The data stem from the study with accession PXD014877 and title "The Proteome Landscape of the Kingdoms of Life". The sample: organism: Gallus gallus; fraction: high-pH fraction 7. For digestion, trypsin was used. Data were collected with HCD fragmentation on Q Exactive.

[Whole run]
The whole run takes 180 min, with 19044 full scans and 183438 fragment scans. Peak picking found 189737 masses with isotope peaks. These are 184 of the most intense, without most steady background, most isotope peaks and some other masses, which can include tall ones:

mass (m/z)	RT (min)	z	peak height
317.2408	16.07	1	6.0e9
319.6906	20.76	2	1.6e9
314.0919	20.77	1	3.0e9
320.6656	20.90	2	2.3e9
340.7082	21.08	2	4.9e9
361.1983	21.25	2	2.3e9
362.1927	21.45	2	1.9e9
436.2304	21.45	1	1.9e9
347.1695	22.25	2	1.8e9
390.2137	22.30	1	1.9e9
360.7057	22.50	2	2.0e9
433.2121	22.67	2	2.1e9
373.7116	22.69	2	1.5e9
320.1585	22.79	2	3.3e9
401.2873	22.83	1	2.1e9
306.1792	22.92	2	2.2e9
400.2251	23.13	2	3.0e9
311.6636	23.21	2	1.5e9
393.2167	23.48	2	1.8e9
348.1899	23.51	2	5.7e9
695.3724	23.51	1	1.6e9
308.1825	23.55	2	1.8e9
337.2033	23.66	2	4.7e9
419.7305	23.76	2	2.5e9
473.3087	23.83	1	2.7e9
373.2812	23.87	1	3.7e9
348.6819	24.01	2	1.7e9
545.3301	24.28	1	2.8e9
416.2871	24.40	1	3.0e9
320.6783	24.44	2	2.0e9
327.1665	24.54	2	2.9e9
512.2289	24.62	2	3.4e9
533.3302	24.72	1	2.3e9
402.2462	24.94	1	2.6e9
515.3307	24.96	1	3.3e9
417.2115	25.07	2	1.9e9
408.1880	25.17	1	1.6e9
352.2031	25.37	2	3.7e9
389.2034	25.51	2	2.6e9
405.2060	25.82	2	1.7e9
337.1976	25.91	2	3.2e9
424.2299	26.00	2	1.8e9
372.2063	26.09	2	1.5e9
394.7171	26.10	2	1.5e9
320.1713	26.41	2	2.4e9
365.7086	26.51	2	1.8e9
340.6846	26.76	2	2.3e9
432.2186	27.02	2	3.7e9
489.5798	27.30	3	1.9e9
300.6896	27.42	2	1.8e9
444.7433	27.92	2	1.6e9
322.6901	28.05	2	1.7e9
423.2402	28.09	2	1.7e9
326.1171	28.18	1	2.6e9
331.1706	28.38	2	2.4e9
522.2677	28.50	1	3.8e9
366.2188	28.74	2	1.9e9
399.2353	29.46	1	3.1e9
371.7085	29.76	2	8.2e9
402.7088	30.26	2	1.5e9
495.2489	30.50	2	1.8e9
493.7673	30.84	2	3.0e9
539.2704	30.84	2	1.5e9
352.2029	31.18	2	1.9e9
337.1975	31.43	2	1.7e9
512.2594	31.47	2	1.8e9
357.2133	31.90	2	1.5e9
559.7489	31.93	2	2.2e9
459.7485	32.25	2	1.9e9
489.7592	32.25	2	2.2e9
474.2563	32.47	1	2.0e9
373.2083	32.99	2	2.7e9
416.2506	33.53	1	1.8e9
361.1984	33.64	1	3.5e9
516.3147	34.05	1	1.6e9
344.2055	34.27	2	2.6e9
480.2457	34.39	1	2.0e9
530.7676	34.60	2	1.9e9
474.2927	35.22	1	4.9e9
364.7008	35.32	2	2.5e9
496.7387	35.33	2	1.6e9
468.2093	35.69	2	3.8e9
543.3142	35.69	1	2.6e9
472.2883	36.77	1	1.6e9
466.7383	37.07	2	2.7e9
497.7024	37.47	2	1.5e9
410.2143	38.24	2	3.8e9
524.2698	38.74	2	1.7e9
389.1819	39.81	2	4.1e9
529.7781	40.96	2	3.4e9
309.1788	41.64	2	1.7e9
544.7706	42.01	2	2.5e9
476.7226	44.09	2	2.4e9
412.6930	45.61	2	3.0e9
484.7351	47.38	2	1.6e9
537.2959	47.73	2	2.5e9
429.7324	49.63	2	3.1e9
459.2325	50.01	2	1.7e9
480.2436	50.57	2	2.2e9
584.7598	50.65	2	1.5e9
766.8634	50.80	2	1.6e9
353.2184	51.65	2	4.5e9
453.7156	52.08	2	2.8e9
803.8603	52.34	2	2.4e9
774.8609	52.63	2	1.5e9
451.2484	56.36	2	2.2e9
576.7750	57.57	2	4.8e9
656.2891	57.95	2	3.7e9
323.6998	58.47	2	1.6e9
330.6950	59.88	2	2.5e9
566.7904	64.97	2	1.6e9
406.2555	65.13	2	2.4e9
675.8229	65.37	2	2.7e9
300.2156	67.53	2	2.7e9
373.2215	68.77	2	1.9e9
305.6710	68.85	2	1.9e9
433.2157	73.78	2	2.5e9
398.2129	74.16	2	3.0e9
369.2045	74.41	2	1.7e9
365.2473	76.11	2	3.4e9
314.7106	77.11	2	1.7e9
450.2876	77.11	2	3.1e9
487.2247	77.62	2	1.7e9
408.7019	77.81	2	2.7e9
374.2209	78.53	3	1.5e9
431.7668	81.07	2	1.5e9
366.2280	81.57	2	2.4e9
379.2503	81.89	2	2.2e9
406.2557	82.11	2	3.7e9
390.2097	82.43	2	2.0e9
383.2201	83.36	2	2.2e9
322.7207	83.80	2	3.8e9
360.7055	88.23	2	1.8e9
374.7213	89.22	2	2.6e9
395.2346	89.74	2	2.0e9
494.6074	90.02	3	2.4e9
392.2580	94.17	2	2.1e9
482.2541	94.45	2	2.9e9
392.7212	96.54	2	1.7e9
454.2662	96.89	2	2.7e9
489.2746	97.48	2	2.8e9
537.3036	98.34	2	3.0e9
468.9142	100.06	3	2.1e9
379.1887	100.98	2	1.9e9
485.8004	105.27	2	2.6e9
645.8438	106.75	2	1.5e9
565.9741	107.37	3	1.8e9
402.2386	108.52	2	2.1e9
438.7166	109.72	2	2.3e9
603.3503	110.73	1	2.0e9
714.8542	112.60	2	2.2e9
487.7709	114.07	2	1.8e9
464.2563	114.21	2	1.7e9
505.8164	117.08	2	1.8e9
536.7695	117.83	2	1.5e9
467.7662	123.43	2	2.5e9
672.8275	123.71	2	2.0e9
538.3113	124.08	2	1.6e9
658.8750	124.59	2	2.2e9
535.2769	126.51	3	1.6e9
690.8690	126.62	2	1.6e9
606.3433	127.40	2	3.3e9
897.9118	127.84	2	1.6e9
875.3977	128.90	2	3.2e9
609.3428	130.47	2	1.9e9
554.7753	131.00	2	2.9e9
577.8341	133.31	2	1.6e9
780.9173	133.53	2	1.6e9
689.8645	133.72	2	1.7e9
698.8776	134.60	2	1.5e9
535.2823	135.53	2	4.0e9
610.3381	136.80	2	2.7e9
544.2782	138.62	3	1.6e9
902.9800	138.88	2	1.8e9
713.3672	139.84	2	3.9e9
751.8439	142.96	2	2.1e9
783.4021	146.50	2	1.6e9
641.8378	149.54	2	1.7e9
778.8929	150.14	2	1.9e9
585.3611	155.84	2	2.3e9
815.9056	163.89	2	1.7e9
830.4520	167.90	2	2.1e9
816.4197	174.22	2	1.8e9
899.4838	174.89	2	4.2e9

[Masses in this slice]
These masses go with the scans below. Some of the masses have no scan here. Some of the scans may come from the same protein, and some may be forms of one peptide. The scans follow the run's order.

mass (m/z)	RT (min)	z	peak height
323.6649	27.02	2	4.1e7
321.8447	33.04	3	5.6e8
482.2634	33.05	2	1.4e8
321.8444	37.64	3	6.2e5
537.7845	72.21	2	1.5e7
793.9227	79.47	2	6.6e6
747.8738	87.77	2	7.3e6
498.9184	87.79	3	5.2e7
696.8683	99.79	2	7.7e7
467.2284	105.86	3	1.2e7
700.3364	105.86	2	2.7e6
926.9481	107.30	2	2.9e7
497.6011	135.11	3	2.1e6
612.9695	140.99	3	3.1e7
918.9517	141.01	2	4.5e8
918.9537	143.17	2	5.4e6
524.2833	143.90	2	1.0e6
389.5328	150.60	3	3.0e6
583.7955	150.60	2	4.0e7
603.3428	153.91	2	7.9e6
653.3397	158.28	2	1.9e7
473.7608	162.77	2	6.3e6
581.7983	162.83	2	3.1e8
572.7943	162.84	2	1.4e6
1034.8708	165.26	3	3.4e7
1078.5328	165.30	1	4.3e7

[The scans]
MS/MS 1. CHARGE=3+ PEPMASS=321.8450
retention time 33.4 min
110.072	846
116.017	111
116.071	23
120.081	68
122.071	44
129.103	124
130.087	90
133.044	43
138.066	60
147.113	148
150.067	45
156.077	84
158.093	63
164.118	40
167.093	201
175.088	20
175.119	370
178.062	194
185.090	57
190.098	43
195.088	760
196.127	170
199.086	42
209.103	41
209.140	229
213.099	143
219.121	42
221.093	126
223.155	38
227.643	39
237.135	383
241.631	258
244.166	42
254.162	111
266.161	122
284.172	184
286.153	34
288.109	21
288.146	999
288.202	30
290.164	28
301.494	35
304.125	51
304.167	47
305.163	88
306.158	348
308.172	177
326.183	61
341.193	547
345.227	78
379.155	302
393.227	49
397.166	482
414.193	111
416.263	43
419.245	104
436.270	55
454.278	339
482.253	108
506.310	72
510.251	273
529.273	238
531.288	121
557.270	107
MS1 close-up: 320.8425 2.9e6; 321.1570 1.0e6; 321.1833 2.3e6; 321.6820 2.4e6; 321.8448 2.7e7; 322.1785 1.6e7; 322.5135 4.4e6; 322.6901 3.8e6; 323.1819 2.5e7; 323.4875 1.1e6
Marked peaks: 147.11 y1 | 284.17 y2 | 341.19 y3 | 454.28 y4 | 227.64 y4++ | 237.14 b2 | 397.17 b3 | 199.09 b3++ | 510.25 b4 | 129.10 y1-H2O | 130.09 y1-NH3 | 266.16 y2-H2O | 436.27 y4-H2O | 379.16 b3-H2O | 209.14 a2 | 482.25 a4 | 308.17 int LGH | 110.07 imm. H | 133.04 imm. C(cam)
Rank 1: HVC[+57.0215]ILGHK
Probability: 99%

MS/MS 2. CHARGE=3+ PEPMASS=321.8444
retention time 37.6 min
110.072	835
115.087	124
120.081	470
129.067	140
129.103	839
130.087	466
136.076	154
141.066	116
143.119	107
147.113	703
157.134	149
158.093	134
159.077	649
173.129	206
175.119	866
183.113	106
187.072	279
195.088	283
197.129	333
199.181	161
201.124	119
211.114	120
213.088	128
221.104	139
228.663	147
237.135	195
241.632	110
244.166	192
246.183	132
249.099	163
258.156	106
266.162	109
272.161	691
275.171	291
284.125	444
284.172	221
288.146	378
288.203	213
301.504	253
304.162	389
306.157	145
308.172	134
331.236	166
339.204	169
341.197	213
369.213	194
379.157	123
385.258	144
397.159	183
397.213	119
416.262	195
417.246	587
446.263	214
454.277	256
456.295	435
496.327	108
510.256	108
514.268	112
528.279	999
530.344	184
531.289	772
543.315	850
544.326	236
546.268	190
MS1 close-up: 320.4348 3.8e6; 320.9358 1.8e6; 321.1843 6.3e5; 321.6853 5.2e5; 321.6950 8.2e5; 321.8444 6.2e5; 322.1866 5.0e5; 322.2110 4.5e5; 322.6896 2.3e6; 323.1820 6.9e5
Same precursor as scan 1, but 4 min later. Shared peaks include that scan's b2, b3, b4, y1, y2, y3 and y4.
Marked peaks: 147.11 y1 | 284.17 y2 | 341.20 y3 | 454.28 y4 | 237.14 b2 | 397.16 b3 | 510.26 b4 | 129.10 y1-H2O | 130.09 y1-NH3 | 266.16 y2-H2O | 379.16 b3-H2O | 110.07 imm. H
Rank 1: HVC[+57.0215]ILGHK
Probability: 99%

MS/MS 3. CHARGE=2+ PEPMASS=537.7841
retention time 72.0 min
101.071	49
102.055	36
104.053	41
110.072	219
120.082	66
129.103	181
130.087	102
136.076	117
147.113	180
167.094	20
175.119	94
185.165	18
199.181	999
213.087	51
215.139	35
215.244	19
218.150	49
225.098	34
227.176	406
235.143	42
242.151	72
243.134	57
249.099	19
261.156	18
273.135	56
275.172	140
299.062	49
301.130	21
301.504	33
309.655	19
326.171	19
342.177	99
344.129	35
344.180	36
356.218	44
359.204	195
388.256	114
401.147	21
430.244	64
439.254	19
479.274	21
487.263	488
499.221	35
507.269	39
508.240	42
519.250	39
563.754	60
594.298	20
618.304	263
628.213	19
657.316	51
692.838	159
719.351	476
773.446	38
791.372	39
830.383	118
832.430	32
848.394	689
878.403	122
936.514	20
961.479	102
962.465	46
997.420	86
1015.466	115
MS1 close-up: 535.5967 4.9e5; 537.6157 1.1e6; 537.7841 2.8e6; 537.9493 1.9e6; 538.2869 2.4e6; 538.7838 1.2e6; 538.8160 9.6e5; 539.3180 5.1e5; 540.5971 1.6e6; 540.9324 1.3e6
Marked peaks: 175.12 y1 | 359.20 y3 | 430.24 y4 | 487.26 y5 | 618.30 y6 | 309.66 y6++ | 719.35 y7 | 848.39 y8 | 961.48 y9 | 227.18 b2 | 356.22 b3 | 342.18 y3-NH3 | 830.38 y8-H2O | 439.25 b4-H2O | 199.18 a2 | 215.14 int LE-CO | 243.13 int LE | 326.17 int LET-H2O | 344.18 int LET | 102.06 imm. E | 104.05 imm. M
Rank 1: LLETMGAPSR
Probability: 99%

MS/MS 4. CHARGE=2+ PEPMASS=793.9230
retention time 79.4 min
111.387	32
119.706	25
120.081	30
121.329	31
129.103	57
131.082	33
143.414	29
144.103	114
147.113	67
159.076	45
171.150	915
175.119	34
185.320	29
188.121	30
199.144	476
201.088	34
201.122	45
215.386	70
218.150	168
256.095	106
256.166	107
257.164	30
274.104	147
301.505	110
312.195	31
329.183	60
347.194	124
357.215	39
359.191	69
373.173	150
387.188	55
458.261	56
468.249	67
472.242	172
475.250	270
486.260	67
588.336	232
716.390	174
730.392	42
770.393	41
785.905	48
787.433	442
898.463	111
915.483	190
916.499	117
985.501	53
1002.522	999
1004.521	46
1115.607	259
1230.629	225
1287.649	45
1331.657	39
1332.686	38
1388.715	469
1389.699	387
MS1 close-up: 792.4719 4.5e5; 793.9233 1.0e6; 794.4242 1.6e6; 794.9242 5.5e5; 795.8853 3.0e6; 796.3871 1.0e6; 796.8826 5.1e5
Marked peaks: 147.11 y1 | 218.15 y2 | 347.19 y3 | 475.25 y4 | 588.34 y5 | 716.39 y6 | 787.43 y7 | 915.48 y8 | 1002.52 y9 | 1115.61 y10 | 1230.63 y11 | 1388.72 y13 | 199.14 b2 | 256.17 b3 | 357.22 b4 | 472.24 b5 | 129.10 y1-H2O | 201.12 y2-NH3 | 329.18 y3-H2O | 898.46 y8-NH3 | 985.50 y9-NH3 | 171.15 a2 | 131.08 int GT-CO | 159.08 int GT | 201.09 int EA | 256.10 int GTD-H2O | 274.10 int GTD | 373.17 int VGTD | 387.19 int GTDI
Rank 1: VVGTDISQAQIQEAK
Probability: 99%

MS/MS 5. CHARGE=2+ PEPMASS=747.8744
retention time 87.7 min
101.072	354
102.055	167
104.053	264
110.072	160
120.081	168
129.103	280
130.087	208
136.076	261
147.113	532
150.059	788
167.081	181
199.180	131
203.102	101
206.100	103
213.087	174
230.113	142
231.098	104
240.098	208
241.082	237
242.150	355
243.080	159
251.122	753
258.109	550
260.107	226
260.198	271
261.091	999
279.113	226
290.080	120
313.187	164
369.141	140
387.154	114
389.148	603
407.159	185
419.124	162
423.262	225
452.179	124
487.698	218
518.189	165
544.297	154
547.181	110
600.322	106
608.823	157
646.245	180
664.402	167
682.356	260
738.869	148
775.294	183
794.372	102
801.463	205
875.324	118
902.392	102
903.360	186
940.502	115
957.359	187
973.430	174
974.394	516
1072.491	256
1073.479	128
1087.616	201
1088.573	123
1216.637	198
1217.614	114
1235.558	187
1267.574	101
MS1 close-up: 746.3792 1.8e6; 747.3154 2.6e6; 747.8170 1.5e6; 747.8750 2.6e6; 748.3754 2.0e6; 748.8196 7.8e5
Marked peaks: 147.11 y1 | 260.20 y2 | 423.26 y3 | 664.40 y6 | 801.46 y7 | 544.30 y10++ | 1216.64 y11 | 608.82 y11++ | 682.36 y12++ | 279.11 b2 | 902.39 b8 | 973.43 b9 | 1072.49 b10 | 1235.56 b11 | 129.10 y1-H2O | 130.09 y1-NH3 | 251.12 a2 | 738.87 prec-H2O++ | 242.15 int AAV | 101.07 imm. Q | 102.06 imm. E | 104.05 imm. M | 110.07 imm. H | 120.08 imm. F | 136.08 imm. Y
Rank 1: MFEGTQHAAVYLK
Probability: 99%

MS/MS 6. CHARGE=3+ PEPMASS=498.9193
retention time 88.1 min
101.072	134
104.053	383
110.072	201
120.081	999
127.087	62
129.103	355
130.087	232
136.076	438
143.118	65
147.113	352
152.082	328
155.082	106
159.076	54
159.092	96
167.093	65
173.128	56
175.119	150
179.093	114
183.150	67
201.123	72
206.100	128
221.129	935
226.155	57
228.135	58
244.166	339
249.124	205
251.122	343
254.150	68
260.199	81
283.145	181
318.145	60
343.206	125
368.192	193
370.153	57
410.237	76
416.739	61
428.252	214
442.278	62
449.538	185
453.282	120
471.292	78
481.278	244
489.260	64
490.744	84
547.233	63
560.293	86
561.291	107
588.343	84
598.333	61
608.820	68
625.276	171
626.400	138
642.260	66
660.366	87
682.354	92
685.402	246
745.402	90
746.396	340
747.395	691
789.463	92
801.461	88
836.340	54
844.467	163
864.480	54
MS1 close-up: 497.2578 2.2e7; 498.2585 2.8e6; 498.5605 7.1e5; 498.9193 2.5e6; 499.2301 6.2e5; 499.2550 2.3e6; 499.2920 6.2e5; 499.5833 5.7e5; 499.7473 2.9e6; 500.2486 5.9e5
Same neutral mass as scan 5, in a different charge state and at about the same time. Shared peaks include that scan's y1, y2, y7, y11++ and y12++.
Marked peaks: 147.11 y1 | 260.20 y2 | 801.46 y7 | 608.82 y11++ | 682.35 y12++ | 129.10 y1-H2O | 130.09 y1-NH3 | 251.12 a2 | 101.07 imm. Q | 104.05 imm. M | 110.07 imm. H | 120.08 imm. F | 136.08 imm. Y
Rank 1: MFEGTQHAAVYLK
Probability: 75%

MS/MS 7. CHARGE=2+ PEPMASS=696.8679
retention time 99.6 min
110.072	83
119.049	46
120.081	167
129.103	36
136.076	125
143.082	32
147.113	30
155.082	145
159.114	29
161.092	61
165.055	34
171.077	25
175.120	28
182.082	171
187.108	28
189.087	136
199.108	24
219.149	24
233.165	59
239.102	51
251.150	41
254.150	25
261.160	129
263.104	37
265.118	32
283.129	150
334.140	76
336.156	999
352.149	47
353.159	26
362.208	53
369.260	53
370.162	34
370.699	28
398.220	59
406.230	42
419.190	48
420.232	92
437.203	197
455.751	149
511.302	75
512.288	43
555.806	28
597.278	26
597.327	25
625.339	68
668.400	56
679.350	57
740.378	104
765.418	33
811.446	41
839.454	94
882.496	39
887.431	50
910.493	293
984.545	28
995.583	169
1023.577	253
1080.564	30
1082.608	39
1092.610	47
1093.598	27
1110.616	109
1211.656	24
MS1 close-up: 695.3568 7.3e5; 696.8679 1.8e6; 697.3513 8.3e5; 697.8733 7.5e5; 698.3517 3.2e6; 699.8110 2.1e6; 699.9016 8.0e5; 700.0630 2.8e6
Marked peaks: 182.08 y1 | 283.13 y2 | 370.16 y3 | 369.26 b3 | 740.38 b7 | 370.70 b7++ | 839.45 b8 | 420.23 b8++ | 910.49 b9 | 455.75 b9++ | 1023.58 b10 | 512.29 b10++ | 1110.62 b11 | 555.81 b11++ | 1211.66 b12 | 265.12 y2-H2O | 352.15 y3-H2O | 1092.61 b11-H2O | 1093.60 b11-NH3 | 597.33 b12-H2O++ | 882.50 a9 | 995.58 a10 | 1082.61 a11 | 136.08 imm. Y
Rank 1: VLRPGGC[+57.0215]VAISTY
Probability: 99%

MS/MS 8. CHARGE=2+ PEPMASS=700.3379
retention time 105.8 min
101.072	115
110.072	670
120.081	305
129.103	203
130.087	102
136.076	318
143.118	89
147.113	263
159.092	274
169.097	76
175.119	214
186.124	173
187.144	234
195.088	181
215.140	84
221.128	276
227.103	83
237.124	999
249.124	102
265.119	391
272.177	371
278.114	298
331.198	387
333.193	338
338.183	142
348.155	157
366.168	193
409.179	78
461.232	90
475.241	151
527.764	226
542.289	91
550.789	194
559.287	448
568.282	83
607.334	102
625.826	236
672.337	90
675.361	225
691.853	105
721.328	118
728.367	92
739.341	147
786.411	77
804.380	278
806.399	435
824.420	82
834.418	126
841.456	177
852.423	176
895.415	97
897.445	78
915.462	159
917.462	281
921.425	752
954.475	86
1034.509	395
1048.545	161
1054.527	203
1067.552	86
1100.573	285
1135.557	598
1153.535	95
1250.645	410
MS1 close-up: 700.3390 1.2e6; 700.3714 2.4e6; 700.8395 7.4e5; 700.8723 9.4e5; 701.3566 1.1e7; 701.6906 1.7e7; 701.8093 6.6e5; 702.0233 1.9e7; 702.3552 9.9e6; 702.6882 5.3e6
Marked peaks: 175.12 y1 | 338.18 y2 | 475.24 y3 | 675.36 y5 | 806.40 y6 | 921.43 y7 | 1034.51 y8 | 1135.56 y9 | 568.28 y9++ | 265.12 b2 | 366.17 b3 | 348.16 b3-H2O | 237.12 a2 | 187.14 int TI-CO | 215.14 int TI | 110.07 imm. H | 136.08 imm. Y
Rank 1: TYTIDMSLHYR
Probability: 99%

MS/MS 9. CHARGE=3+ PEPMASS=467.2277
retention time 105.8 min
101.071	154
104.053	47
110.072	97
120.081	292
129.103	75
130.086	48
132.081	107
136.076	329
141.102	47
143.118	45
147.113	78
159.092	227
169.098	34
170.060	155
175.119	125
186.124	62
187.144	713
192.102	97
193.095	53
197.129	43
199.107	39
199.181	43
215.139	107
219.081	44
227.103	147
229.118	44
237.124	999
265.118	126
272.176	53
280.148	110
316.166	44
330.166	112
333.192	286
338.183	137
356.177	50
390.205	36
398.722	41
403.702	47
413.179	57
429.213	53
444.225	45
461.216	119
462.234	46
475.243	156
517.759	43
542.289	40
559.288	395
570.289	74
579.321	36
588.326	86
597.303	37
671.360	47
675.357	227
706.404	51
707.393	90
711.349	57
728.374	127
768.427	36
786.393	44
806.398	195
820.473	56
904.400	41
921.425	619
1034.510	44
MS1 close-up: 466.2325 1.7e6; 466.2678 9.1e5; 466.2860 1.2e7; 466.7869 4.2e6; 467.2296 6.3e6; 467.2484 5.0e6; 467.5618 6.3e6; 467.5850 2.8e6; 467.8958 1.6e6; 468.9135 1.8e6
The same neutral mass as scan 8, in a different charge state and at about the same time. Shared peaks include that scan's b2, y1, y2, y3, y5, y6, y7 and y8.
Marked peaks: 175.12 y1 | 338.18 y2 | 475.24 y3 | 588.33 y4 | 675.36 y5 | 806.40 y6 | 403.70 y6++ | 921.43 y7 | 461.22 y7++ | 1034.51 y8 | 517.76 y8++ | 265.12 b2 | 904.40 y7-NH3 | 237.12 a2 | 187.14 int TI-CO | 197.13 int TI-H2O | 215.14 int TI | 219.08 int MS | 229.12 int ID | 330.17 int TID | 104.05 imm. M | 110.07 imm. H | 136.08 imm. Y
Rank 1: TYTIDMSLHYR
Probability: 99%

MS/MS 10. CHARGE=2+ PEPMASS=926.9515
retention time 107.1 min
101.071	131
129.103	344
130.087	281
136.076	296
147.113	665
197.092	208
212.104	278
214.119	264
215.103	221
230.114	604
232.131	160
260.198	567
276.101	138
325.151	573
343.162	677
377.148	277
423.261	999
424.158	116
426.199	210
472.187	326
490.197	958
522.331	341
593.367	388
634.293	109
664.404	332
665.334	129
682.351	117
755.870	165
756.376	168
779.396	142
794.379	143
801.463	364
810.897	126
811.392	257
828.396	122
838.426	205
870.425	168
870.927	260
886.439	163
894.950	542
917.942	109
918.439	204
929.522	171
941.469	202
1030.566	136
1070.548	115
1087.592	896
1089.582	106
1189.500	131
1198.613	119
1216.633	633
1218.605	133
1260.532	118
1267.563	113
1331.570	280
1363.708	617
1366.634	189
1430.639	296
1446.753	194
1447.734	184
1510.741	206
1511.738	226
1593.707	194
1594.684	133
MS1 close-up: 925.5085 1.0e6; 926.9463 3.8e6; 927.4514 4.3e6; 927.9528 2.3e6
Against scan 5, the neutral mass is about 358.15 Da heavier. Shared peaks include scan 5's y1, y2, y3, y6, y7, y11 and y12++. Moved by the same mass: that scan's b8 to 1260.53 (b11 here), b9 to 1331.57 (b12 here), b10 to 1430.64 (b13 here), b11 to 1593.71 (b14 here).
Marked peaks: 147.11 y1 | 260.20 y2 | 423.26 y3 | 522.33 y4 | 593.37 y5 | 664.40 y6 | 801.46 y7 | 929.52 y8 | 1030.57 y9 | 1087.59 y10 | 1216.63 y11 | 1363.71 y12 | 682.35 y12++ | 1510.74 y13 | 755.87 y13++ | 870.43 y15++ | 215.10 b2 | 343.16 b3 | 490.20 b4 | 1189.50 b10 | 1260.53 b11 | 1331.57 b12 | 1430.64 b13 | 1593.71 b14 | 129.10 y1-H2O | 130.09 y1-NH3 | 1198.61 y11-H2O | 810.90 y14-H2O++ | 811.39 y14-NH3++ | 838.43 y15-CH4SO++ | 197.09 b2-H2O | 325.15 b3-H2O | 426.20 b4-CH4SO | 472.19 b4-H2O | 1366.63 b13-CH4SO | 894.95 prec-CH4SO++ | 917.94 prec-H2O++ | 918.44 prec-NH3++ | 212.10 int TQ-H2O | 230.11 int TQ | 276.10 int QM[+15.9949] | 377.15 int TQM[+15.9949] | 424.16 int M[+15.9949]FE | 101.07 imm. Q | 136.08 imm. Y | 756.38 y13++ 13C | 870.93 y15++ 13C | 1511.74 y13 13C
Rank 1: [+42.0106]-ATQM[+15.9949]FEGTQHAAVYLK
Probability: 99%

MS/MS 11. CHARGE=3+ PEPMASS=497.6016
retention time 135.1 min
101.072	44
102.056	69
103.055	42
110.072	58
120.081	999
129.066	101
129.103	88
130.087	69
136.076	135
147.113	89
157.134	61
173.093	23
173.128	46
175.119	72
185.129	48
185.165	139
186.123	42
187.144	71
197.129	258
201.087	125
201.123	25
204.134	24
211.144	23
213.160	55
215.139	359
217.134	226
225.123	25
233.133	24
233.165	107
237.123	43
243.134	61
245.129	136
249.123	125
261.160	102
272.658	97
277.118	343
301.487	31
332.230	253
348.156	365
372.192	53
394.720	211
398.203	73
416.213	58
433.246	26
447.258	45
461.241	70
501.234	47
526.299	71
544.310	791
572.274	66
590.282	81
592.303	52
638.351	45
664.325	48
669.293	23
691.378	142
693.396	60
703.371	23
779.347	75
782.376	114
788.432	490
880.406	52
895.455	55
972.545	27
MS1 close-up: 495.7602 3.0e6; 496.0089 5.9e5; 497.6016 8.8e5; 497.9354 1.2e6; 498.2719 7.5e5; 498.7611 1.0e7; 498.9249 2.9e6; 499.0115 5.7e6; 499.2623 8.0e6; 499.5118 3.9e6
Marked peaks: 147.11 y1 | 332.23 y2 | 447.26 y3 | 544.31 y4 | 272.66 y4++ | 691.38 y5 | 788.43 y6 | 394.72 y6++ | 972.55 y8 | 243.13 b2 | 590.28 b5 | 703.37 b6 | 129.10 y1-H2O | 130.09 y1-NH3 | 526.30 y4-H2O | 225.12 b2-H2O | 372.19 b3-H2O | 501.23 b4-H2O | 572.27 b5-H2O | 102.06 a1 | 215.14 a2 | 157.13 int AL-CO | 173.09 int EA-CO | 185.13 int AL | 201.09 int EA | 211.14 int LP | 217.13 int PF-CO | 233.17 int IF-CO | 245.13 int PF | 249.12 int FE-CO | 261.16 int IF | 277.12 int FE | 348.16 int FEA | 398.20 int PDK[+57.0215] | 461.24 int IFEA | 120.08 imm. F
Rank 1: EIFEALPFPDK[+57.0215]K
Probability: 75%

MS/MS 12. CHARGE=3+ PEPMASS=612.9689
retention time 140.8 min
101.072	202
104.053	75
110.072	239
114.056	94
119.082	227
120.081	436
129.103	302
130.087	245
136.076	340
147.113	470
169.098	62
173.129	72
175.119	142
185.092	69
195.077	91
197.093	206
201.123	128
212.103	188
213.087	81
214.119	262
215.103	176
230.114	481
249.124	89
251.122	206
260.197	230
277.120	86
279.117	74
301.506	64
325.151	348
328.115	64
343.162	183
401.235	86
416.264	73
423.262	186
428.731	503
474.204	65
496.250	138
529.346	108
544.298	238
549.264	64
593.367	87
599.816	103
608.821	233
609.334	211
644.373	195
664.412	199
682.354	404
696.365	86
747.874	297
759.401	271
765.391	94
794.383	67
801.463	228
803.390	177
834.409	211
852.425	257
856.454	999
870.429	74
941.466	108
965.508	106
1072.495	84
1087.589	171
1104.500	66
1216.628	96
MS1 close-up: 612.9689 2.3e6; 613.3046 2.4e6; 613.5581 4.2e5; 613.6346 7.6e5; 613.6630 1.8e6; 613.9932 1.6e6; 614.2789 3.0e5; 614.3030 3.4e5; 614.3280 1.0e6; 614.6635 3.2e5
Relative to scan 10, this peptide measures about 16.00 Da lighter. Recurring here: scan 10's y1, y2, y3, y5, y7, y10, y11 and y12++. Shifted by that mass, divided by the ion's charge: scan 10's b4 to 474.20, y13++ to 747.87.
Marked peaks: 147.11 y1 | 260.20 y2 | 423.26 y3 | 593.37 y5 | 801.46 y7 | 401.24 y7++ | 1087.59 y10 | 544.30 y10++ | 1216.63 y11 | 608.82 y11++ | 682.35 y12++ | 747.87 y13++ | 114.06 b1 | 215.10 b2 | 343.16 b3 | 474.20 b4 | 129.10 y1-H2O | 130.09 y1-NH3 | 599.82 y11-H2O++ | 803.39 y14-NH3++ | 197.09 b2-H2O | 325.15 b3-H2O | 212.10 int TQ-H2O | 230.11 int TQ | 249.12 int FE-CO | 251.12 int MF-CO | 277.12 int FE | 279.12 int MF | 101.07 imm. Q | 104.05 imm. M | 110.07 imm. H | 120.08 imm. F | 136.08 imm. Y
Rank 1: [+42.0106]-ATQMFEGTQHAAVYLK
Probability: 99%

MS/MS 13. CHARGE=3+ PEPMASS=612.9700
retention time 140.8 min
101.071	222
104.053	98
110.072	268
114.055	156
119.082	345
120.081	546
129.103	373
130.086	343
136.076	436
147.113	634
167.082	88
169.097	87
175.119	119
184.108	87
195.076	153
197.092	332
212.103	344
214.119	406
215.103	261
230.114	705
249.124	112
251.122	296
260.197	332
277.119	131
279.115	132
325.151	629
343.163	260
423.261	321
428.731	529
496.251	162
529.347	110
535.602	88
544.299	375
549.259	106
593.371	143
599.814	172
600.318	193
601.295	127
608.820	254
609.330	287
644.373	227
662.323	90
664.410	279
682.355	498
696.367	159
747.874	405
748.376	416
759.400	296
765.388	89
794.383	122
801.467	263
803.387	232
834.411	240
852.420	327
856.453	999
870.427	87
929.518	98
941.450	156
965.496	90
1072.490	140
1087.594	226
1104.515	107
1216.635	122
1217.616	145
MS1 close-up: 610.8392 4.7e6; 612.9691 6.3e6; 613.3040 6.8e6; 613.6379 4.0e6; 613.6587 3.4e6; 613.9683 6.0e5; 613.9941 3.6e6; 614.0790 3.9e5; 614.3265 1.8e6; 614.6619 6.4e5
Same precursor as scan 12 and at about the same time. Shared peaks include that scan's y5, y7, y10, y10++, y11, y11++, y12++ and y13++.
Marked peaks: 147.11 y1 | 260.20 y2 | 423.26 y3 | 593.37 y5 | 664.41 y6 | 801.47 y7 | 929.52 y8 | 1087.59 y10 | 544.30 y10++ | 1216.64 y11 | 608.82 y11++ | 682.36 y12++ | 747.87 y13++ | 114.06 b1 | 215.10 b2 | 343.16 b3 | 129.10 y1-H2O | 130.09 y1-NH3 | 599.81 y11-H2O++ | 803.39 y14-NH3++ | 197.09 b2-H2O | 325.15 b3-H2O | 212.10 int TQ-H2O | 230.11 int TQ | 249.12 int FE-CO | 251.12 int MF-CO | 277.12 int FE | 279.12 int MF | 101.07 imm. Q | 104.05 imm. M | 110.07 imm. H | 120.08 imm. F | 136.08 imm. Y | 600.32 y11-H2O++ 13C | 748.38 y13++ 13C
Rank 1: [+42.0106]-ATQMFEGTQHAAVYLK
Probability: 99%

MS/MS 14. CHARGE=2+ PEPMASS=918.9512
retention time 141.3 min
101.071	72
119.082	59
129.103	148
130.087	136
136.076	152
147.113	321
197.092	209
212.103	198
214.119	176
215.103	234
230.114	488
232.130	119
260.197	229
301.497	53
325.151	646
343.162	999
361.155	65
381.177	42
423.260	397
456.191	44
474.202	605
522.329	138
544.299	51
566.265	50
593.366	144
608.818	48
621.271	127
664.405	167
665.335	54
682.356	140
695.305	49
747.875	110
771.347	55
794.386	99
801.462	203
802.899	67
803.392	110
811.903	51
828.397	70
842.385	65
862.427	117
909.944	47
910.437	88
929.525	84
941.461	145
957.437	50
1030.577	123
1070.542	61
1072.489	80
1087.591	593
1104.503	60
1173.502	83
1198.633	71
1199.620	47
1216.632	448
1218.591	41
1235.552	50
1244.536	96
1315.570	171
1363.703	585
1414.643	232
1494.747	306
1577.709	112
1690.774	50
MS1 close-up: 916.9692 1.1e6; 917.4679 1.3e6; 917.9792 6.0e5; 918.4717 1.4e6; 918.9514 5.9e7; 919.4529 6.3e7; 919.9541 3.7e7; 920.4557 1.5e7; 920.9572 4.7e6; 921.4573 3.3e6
The same neutral mass as scan 13, at another charge and at about the same time. The peaks in common include that scan's y7, y8, y10, y10++, y11, y11++, y12++ and y13++.
Marked peaks: 147.11 y1 | 260.20 y2 | 423.26 y3 | 522.33 y4 | 593.37 y5 | 664.41 y6 | 801.46 y7 | 929.53 y8 | 1030.58 y9 | 1087.59 y10 | 544.30 y10++ | 1216.63 y11 | 608.82 y11++ | 1363.70 y12 | 682.36 y12++ | 1494.75 y13 | 747.88 y13++ | 811.90 y14++ | 862.43 y15++ | 215.10 b2 | 343.16 b3 | 474.20 b4 | 621.27 b5 | 1173.50 b10 | 1244.54 b11 | 1315.57 b12 | 1414.64 b13 | 1577.71 b14 | 129.10 y1-H2O | 130.09 y1-NH3 | 1198.63 y11-H2O | 802.90 y14-H2O++ | 803.39 y14-NH3++ | 197.09 b2-H2O | 325.15 b3-H2O | 456.19 b4-H2O | 909.94 prec-H2O++ | 910.44 prec-NH3++ | 212.10 int TQ-H2O | 230.11 int TQ | 361.16 int TQM | 101.07 imm. Q | 136.08 imm. Y
Rank 1: [+42.0106]-ATQMFEGTQHAAVYLK
Probability: 99%

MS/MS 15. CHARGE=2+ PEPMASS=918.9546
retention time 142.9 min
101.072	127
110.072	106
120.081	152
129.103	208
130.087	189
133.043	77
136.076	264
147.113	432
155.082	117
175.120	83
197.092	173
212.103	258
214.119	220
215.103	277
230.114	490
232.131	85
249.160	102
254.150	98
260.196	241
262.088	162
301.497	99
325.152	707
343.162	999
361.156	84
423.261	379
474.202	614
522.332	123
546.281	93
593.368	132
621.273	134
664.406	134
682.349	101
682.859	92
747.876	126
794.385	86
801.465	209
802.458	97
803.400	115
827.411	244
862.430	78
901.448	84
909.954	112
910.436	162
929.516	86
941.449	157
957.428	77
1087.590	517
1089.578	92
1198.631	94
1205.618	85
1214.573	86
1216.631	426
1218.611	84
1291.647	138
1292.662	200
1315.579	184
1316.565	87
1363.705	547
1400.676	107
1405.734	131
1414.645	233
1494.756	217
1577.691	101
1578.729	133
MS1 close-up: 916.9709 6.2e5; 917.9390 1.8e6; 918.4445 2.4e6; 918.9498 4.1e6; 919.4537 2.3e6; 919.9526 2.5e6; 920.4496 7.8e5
Same neutral mass as scan 13, at another charge, but 2 min later. Recurring here: scan 13's y5, y6, y7, y8, y10, y11, y12++ and y13++.
Marked peaks: 147.11 y1 | 260.20 y2 | 423.26 y3 | 522.33 y4 | 593.37 y5 | 664.41 y6 | 801.47 y7 | 929.52 y8 | 1087.59 y10 | 1216.63 y11 | 1363.71 y12 | 682.35 y12++ | 1494.76 y13 | 747.88 y13++ | 862.43 y15++ | 215.10 b2 | 343.16 b3 | 474.20 b4 | 621.27 b5 | 1315.58 b12 | 1414.65 b13 | 1577.69 b14 | 129.10 y1-H2O | 130.09 y1-NH3 | 1198.63 y11-H2O | 803.40 y14-NH3++ | 197.09 b2-H2O | 325.15 b3-H2O | 909.95 prec-H2O++ | 910.44 prec-NH3++ | 212.10 int TQ-H2O | 230.11 int TQ | 361.16 int TQM | 101.07 imm. Q | 110.07 imm. H | 120.08 imm. F | 136.08 imm. Y
Rank 1: [+42.0106]-ATQMFEGTQHAAVYLK
Probability: 99%

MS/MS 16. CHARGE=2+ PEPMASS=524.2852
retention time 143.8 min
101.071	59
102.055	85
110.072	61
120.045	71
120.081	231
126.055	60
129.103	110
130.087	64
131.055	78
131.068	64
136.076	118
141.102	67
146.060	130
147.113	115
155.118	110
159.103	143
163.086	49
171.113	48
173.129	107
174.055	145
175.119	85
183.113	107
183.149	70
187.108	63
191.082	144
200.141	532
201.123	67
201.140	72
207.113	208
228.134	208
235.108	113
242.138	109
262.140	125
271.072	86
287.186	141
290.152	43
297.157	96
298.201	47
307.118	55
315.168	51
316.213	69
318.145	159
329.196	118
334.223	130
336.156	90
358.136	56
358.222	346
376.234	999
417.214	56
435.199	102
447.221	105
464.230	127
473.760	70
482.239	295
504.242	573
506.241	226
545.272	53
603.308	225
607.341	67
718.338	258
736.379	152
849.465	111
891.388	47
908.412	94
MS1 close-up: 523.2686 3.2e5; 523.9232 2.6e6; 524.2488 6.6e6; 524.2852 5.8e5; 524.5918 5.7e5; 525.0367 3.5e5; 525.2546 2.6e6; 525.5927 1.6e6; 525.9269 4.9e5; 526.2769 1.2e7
Marked peaks: 175.12 y1 | 607.34 y4 | 736.38 y5 | 849.47 y6 | 473.76 y7++ | 171.11 a2 | 102.06 imm. E | 120.08 imm. F
Rank 1: TPLEFWVR
Probability: 90%

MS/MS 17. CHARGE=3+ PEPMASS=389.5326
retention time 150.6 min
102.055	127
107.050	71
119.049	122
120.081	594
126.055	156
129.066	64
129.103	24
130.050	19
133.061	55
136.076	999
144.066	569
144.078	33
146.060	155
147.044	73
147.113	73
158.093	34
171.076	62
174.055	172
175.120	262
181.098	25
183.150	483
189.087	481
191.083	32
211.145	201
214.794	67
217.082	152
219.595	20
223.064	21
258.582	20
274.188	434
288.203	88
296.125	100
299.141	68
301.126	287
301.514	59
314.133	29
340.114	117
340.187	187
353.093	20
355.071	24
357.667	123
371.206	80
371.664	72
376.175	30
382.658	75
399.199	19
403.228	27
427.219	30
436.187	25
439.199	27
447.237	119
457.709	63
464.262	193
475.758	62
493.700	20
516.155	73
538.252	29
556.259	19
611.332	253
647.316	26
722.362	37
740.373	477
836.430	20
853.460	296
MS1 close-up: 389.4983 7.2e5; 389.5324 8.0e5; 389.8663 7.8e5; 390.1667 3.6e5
Marked peaks: 175.12 y1 | 274.19 y2 | 464.26 y3 | 611.33 y4 | 740.37 y5 | 853.46 y6 | 475.76 y7++ | 217.08 b2 | 314.13 b3 | 427.22 b4 | 556.26 b5 | 158.09 y1-NH3 | 447.24 y3-NH3 | 722.36 y5-H2O | 836.43 y6-NH3 | 296.13 b3-H2O | 538.25 b5-H2O | 189.09 a2 | 183.15 int PL-CO | 211.15 int PL | 340.19 int PLE | 102.06 imm. E | 120.08 imm. F
Rank 1: DTPLEFW[+3.9949]VR
Probability: 90%

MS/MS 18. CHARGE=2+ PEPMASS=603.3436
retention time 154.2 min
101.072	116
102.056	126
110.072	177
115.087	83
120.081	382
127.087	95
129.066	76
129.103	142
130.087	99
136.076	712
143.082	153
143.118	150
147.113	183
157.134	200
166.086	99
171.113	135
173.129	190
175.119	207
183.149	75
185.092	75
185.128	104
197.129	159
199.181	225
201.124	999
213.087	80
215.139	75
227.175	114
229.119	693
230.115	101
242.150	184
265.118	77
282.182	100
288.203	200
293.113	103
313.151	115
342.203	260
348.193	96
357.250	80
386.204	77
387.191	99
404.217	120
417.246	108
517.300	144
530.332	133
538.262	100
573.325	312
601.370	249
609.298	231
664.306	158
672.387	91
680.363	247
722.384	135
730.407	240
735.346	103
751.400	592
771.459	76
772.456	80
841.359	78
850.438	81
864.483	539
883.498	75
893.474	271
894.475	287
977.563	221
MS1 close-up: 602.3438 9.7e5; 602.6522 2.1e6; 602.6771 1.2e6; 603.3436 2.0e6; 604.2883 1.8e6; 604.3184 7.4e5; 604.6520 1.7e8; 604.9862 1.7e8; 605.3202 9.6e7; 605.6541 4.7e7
Marked peaks: 147.11 y1 | 404.22 y3 | 517.30 y4 | 680.36 y5 | 751.40 y6 | 864.48 y7 | 977.56 y8 | 229.12 b2 | 342.20 b3 | 129.10 y1-H2O | 130.09 y1-NH3 | 386.20 y3-H2O | 387.19 y3-NH3 | 201.12 a2 | 157.13 int LA-CO | 185.13 int LA | 199.18 int II-CO | 227.18 int II | 348.19 int LAY | 101.07 imm. Q | 102.06 imm. E | 136.08 imm. Y
Rank 1: DIILAYLQEK
Probability: 99%
Likely interfering peptide: AAVPSGASTGIYEALELR, 3+, precursor 602.32. Ions: 143.08 b2 | 175.12 y1 | 242.15 b3 | 288.20 y2 | 417.25 y3 | 530.33 y4 | 601.37 y5 | 730.41 y6 | 893.47 y7

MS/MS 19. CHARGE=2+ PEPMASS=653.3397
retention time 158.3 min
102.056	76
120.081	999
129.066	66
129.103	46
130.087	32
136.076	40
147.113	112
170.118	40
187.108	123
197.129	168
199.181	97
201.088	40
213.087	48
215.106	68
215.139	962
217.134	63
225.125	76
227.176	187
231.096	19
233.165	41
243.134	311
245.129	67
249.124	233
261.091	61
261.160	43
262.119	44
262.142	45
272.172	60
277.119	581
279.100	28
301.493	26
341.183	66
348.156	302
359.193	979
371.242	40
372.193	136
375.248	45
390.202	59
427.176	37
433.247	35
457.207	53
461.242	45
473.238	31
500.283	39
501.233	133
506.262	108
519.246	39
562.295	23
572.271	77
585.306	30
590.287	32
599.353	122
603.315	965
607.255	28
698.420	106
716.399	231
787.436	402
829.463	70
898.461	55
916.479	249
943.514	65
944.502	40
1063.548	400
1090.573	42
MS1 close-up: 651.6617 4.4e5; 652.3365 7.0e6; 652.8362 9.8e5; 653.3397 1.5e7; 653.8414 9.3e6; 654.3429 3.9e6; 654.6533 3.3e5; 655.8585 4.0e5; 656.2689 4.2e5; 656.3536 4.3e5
Marked peaks: 147.11 y1 | 262.14 y2 | 359.19 y3 | 506.26 y4 | 603.32 y5 | 716.40 y6 | 787.44 y7 | 916.48 y8 | 1063.55 y9 | 243.13 b2 | 390.20 b3 | 519.25 b4 | 590.29 b5 | 129.10 y1-H2O | 130.09 y1-NH3 | 341.18 y3-H2O | 585.31 y5-H2O | 898.46 y8-H2O | 225.13 b2-H2O | 372.19 b3-H2O | 501.23 b4-H2O | 572.27 b5-H2O | 102.06 a1 | 215.14 a2 | 201.09 int EA | 213.09 int PD | 217.13 int PF-CO | 233.17 int IF-CO | 245.13 int PF | 249.12 int FE-CO | 261.16 int IF | 277.12 int FE | 348.16 int FEA | 457.21 int PFPD | 461.24 int IFEA | 120.08 imm. F
Rank 1: EIFEALPFPDK
Probability: 99%

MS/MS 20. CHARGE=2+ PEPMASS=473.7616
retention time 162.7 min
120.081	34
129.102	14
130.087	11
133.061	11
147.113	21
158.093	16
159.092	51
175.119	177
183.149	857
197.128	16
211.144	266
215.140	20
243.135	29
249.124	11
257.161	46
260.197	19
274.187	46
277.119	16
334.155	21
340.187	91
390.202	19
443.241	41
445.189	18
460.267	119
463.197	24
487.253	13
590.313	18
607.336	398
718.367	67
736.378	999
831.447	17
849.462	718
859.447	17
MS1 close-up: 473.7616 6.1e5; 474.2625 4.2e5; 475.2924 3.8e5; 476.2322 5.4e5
Compared with scan 16, the neutral mass is about 101.05 Da lighter. Shared peaks include scan 16's y1, y4, y5 and y6.
Marked peaks: 175.12 y1 | 274.19 y2 | 460.27 y3 | 607.34 y4 | 736.38 y5 | 849.46 y6 | 211.14 b2 | 340.19 b3 | 487.25 b4 | 158.09 y1-NH3 | 257.16 y2-NH3 | 443.24 y3-NH3 | 590.31 y4-NH3 | 718.37 y5-H2O | 831.45 y6-H2O | 183.15 a2 | 215.14 int LE-CO | 243.14 int LE | 249.12 int EF-CO | 277.12 int EF | 334.16 int FW | 390.20 int LEF | 445.19 int EFW-H2O | 463.20 int EFW | 120.08 imm. F | 159.09 imm. W
Rank 1: PLEFWVR
Probability: 99%

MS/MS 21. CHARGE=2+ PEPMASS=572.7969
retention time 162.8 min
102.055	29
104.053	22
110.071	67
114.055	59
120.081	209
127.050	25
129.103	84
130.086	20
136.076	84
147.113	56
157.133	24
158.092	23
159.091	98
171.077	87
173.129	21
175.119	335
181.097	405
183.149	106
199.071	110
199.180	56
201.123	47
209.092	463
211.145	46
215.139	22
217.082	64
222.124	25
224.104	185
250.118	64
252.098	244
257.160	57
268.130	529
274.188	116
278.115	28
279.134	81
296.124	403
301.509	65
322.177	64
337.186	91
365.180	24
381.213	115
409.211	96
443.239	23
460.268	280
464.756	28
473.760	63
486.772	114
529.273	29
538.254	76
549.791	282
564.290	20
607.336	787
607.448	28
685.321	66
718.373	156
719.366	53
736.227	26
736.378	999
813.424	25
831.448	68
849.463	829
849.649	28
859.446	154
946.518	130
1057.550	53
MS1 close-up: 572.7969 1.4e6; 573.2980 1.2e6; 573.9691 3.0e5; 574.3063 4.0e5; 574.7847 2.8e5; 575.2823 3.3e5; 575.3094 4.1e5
Compared with scan 16, this peptide measures about 97.02 Da heavier. Recurring here: that scan's y1, y4, y5, y6 and y7++.
Marked peaks: 175.12 y1 | 274.19 y2 | 460.27 y3 | 607.34 y4 | 736.38 y5 | 849.46 y6 | 946.52 y7 | 473.76 y7++ | 199.07 b2 | 296.12 b3 | 409.21 b4 | 538.25 b5 | 685.32 b6 | 158.09 y1-NH3 | 257.16 y2-NH3 | 443.24 y3-NH3 | 718.37 y5-H2O | 831.45 y6-H2O | 464.76 y7-H2O++ | 278.12 b3-H2O | 171.08 a2 | 268.13 a3 | 381.21 a4 | 183.15 int PL-CO | 211.15 int PL | 102.06 imm. E | 120.08 imm. F | 159.09 imm. W
Rank 1: D[-18.0106]TPLEFWVR
Probability: 55%
Not ruled out: DT[-18.0106]PLEFWVR, 35%
Too few site-determining ions to place the modification firmly.

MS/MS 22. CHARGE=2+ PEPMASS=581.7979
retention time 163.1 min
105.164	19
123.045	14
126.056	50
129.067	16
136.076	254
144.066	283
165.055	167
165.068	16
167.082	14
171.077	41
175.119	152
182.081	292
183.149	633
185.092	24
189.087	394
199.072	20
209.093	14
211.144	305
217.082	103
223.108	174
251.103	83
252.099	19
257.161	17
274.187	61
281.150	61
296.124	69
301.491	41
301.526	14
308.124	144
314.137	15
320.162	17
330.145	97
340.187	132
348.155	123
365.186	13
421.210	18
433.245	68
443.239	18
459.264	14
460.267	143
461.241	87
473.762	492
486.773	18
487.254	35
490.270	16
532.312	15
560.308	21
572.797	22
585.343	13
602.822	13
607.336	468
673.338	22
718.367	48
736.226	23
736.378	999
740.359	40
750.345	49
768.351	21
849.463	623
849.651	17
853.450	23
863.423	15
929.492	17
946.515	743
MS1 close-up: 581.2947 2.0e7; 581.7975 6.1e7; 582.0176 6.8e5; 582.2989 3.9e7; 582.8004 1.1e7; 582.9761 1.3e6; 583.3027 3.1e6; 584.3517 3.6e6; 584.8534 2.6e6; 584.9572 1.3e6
Against scan 17, the neutral mass is about 3.99 Da lighter. The peaks in common include scan 17's b2, b3, y1 and y2. Moved by the same mass, divided by the ion's charge: scan 17's y3 to 460.27, y4 to 607.34, y5 to 736.38, y6 to 849.46, y7++ to 473.76.
Marked peaks: 175.12 y1 | 274.19 y2 | 460.27 y3 | 607.34 y4 | 736.38 y5 | 849.46 y6 | 946.52 y7 | 473.76 y7++ | 217.08 b2 | 314.14 b3 | 257.16 y2-NH3 | 443.24 y3-NH3 | 718.37 y5-H2O | 929.49 y7-NH3 | 199.07 b2-H2O | 296.12 b3-H2O | 189.09 a2 | 572.80 prec-H2O++ | 183.15 int PL-CO | 211.14 int PL | 340.19 int PLE | 487.25 int PLEF | 673.34 int PLEFW
Rank 1: DTPLEFWVR
Probability: 99%

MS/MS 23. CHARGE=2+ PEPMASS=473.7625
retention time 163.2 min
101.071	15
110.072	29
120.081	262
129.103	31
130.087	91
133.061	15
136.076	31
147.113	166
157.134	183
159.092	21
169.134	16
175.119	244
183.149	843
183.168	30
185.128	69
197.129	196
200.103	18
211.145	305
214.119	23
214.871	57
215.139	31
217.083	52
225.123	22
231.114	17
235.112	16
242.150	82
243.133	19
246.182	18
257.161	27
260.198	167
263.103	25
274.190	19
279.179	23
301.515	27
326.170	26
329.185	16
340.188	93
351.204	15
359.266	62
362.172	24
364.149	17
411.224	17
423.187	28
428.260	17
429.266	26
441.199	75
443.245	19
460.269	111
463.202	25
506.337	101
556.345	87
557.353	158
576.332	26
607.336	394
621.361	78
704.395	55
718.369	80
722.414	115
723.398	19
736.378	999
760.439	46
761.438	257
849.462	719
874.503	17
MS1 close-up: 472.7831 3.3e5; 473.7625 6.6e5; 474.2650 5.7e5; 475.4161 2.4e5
Same precursor as scan 20. Shared peaks include scan 20's b2, b3, y1, y2, y3, y4, y5 and y6.
Marked peaks: 175.12 y1 | 274.19 y2 | 460.27 y3 | 607.34 y4 | 736.38 y5 | 849.46 y6 | 211.15 b2 | 340.19 b3 | 257.16 y2-NH3 | 443.25 y3-NH3 | 718.37 y5-H2O | 183.15 a2 | 215.14 int LE-CO | 225.12 int LE-H2O | 243.13 int LE | 463.20 int EFW | 120.08 imm. F | 159.09 imm. W
Rank 1: PLEFWVR
Probability: 99%

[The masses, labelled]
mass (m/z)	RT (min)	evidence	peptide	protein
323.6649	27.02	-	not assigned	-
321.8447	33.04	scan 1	HVC[+57.0215]ILGHK	Methyltransferase type 11 domain-containing protein (A0A8V0YKG3)
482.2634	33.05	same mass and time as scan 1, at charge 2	HVC[+57.0215]ILGHK	Methyltransferase type 11 domain-containing protein (A0A8V0YKG3)
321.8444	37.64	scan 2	HVC[+57.0215]ILGHK	Methyltransferase type 11 domain-containing protein (A0A8V0YKG3)
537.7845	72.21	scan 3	LLETMGAPSR	Methyltransferase type 11 domain-containing protein (A0A8V0YKG3)
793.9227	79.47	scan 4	VVGTDISQAQIQEAK	Methyltransferase type 11 domain-containing protein (A0A8V0YKG3)
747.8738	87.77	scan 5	MFEGTQHAAVYLK	Methyltransferase type 11 domain-containing protein (A0A8V0YKG3)
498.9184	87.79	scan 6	MFEGTQHAAVYLK (uncertain)	Methyltransferase type 11 domain-containing protein (A0A8V0YKG3), if the peptide is right
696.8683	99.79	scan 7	VLRPGGC[+57.0215]VAISTY	Methyltransferase type 11 domain-containing protein (A0A8V0YKG3)
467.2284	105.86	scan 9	TYTIDMSLHYR	Methyltransferase type 11 domain-containing protein (A0A8V0YKG3)
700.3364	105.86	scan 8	TYTIDMSLHYR	Methyltransferase type 11 domain-containing protein (A0A8V0YKG3)
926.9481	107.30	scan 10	[+42.0106]-ATQM[+15.9949]FEGTQHAAVYLK	Methyltransferase type 11 domain-containing protein (A0A8V0YKG3)
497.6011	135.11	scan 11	EIFEALPFPDK[+57.0215]K (uncertain)	Methyltransferase type 11 domain-containing protein (A0A8V0YKG3), if the peptide is right
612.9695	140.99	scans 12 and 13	[+42.0106]-ATQMFEGTQHAAVYLK	Methyltransferase type 11 domain-containing protein (A0A8V0YKG3)
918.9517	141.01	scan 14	[+42.0106]-ATQMFEGTQHAAVYLK	Methyltransferase type 11 domain-containing protein (A0A8V0YKG3)
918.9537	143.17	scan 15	[+42.0106]-ATQMFEGTQHAAVYLK	Methyltransferase type 11 domain-containing protein (A0A8V0YKG3)
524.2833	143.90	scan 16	TPLEFWVR	Methyltransferase type 11 domain-containing protein (A0A8V0YKG3)
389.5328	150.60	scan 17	DTPLEFW[+3.9949]VR	Methyltransferase type 11 domain-containing protein (A0A8V0YKG3)
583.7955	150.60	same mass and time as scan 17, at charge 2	DTPLEFW[+3.9949]VR	Methyltransferase type 11 domain-containing protein (A0A8V0YKG3)
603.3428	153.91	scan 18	DIILAYLQEK	Methyltransferase type 11 domain-containing protein (A0A8V0YKG3)
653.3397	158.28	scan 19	EIFEALPFPDK	Methyltransferase type 11 domain-containing protein (A0A8V0YKG3)
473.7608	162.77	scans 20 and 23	PLEFWVR	Methyltransferase type 11 domain-containing protein (A0A8V0YKG3)
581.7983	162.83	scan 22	DTPLEFWVR	Methyltransferase type 11 domain-containing protein (A0A8V0YKG3)
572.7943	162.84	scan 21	D[-18.0106]TPLEFWVR (site uncertain)	Methyltransferase type 11 domain-containing protein (A0A8V0YKG3)
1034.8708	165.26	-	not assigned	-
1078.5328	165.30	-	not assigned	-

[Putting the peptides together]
- Scans 1, 2, 3, 4, 5, 7, 8, 9, 10, 12, 13, 14, 15, 16, 17, 18, 19, 20, 21, 22 and 23: 12 peptides of Methyltransferase type 11 domain-containing protein (LOC424014, A0A8V0YKG3). These scans cover residues 2-17, 28-37, 66-80, 141-162, 196-206 and 255-281 of its 283 residues. Scans 6 and 11 may belong here too.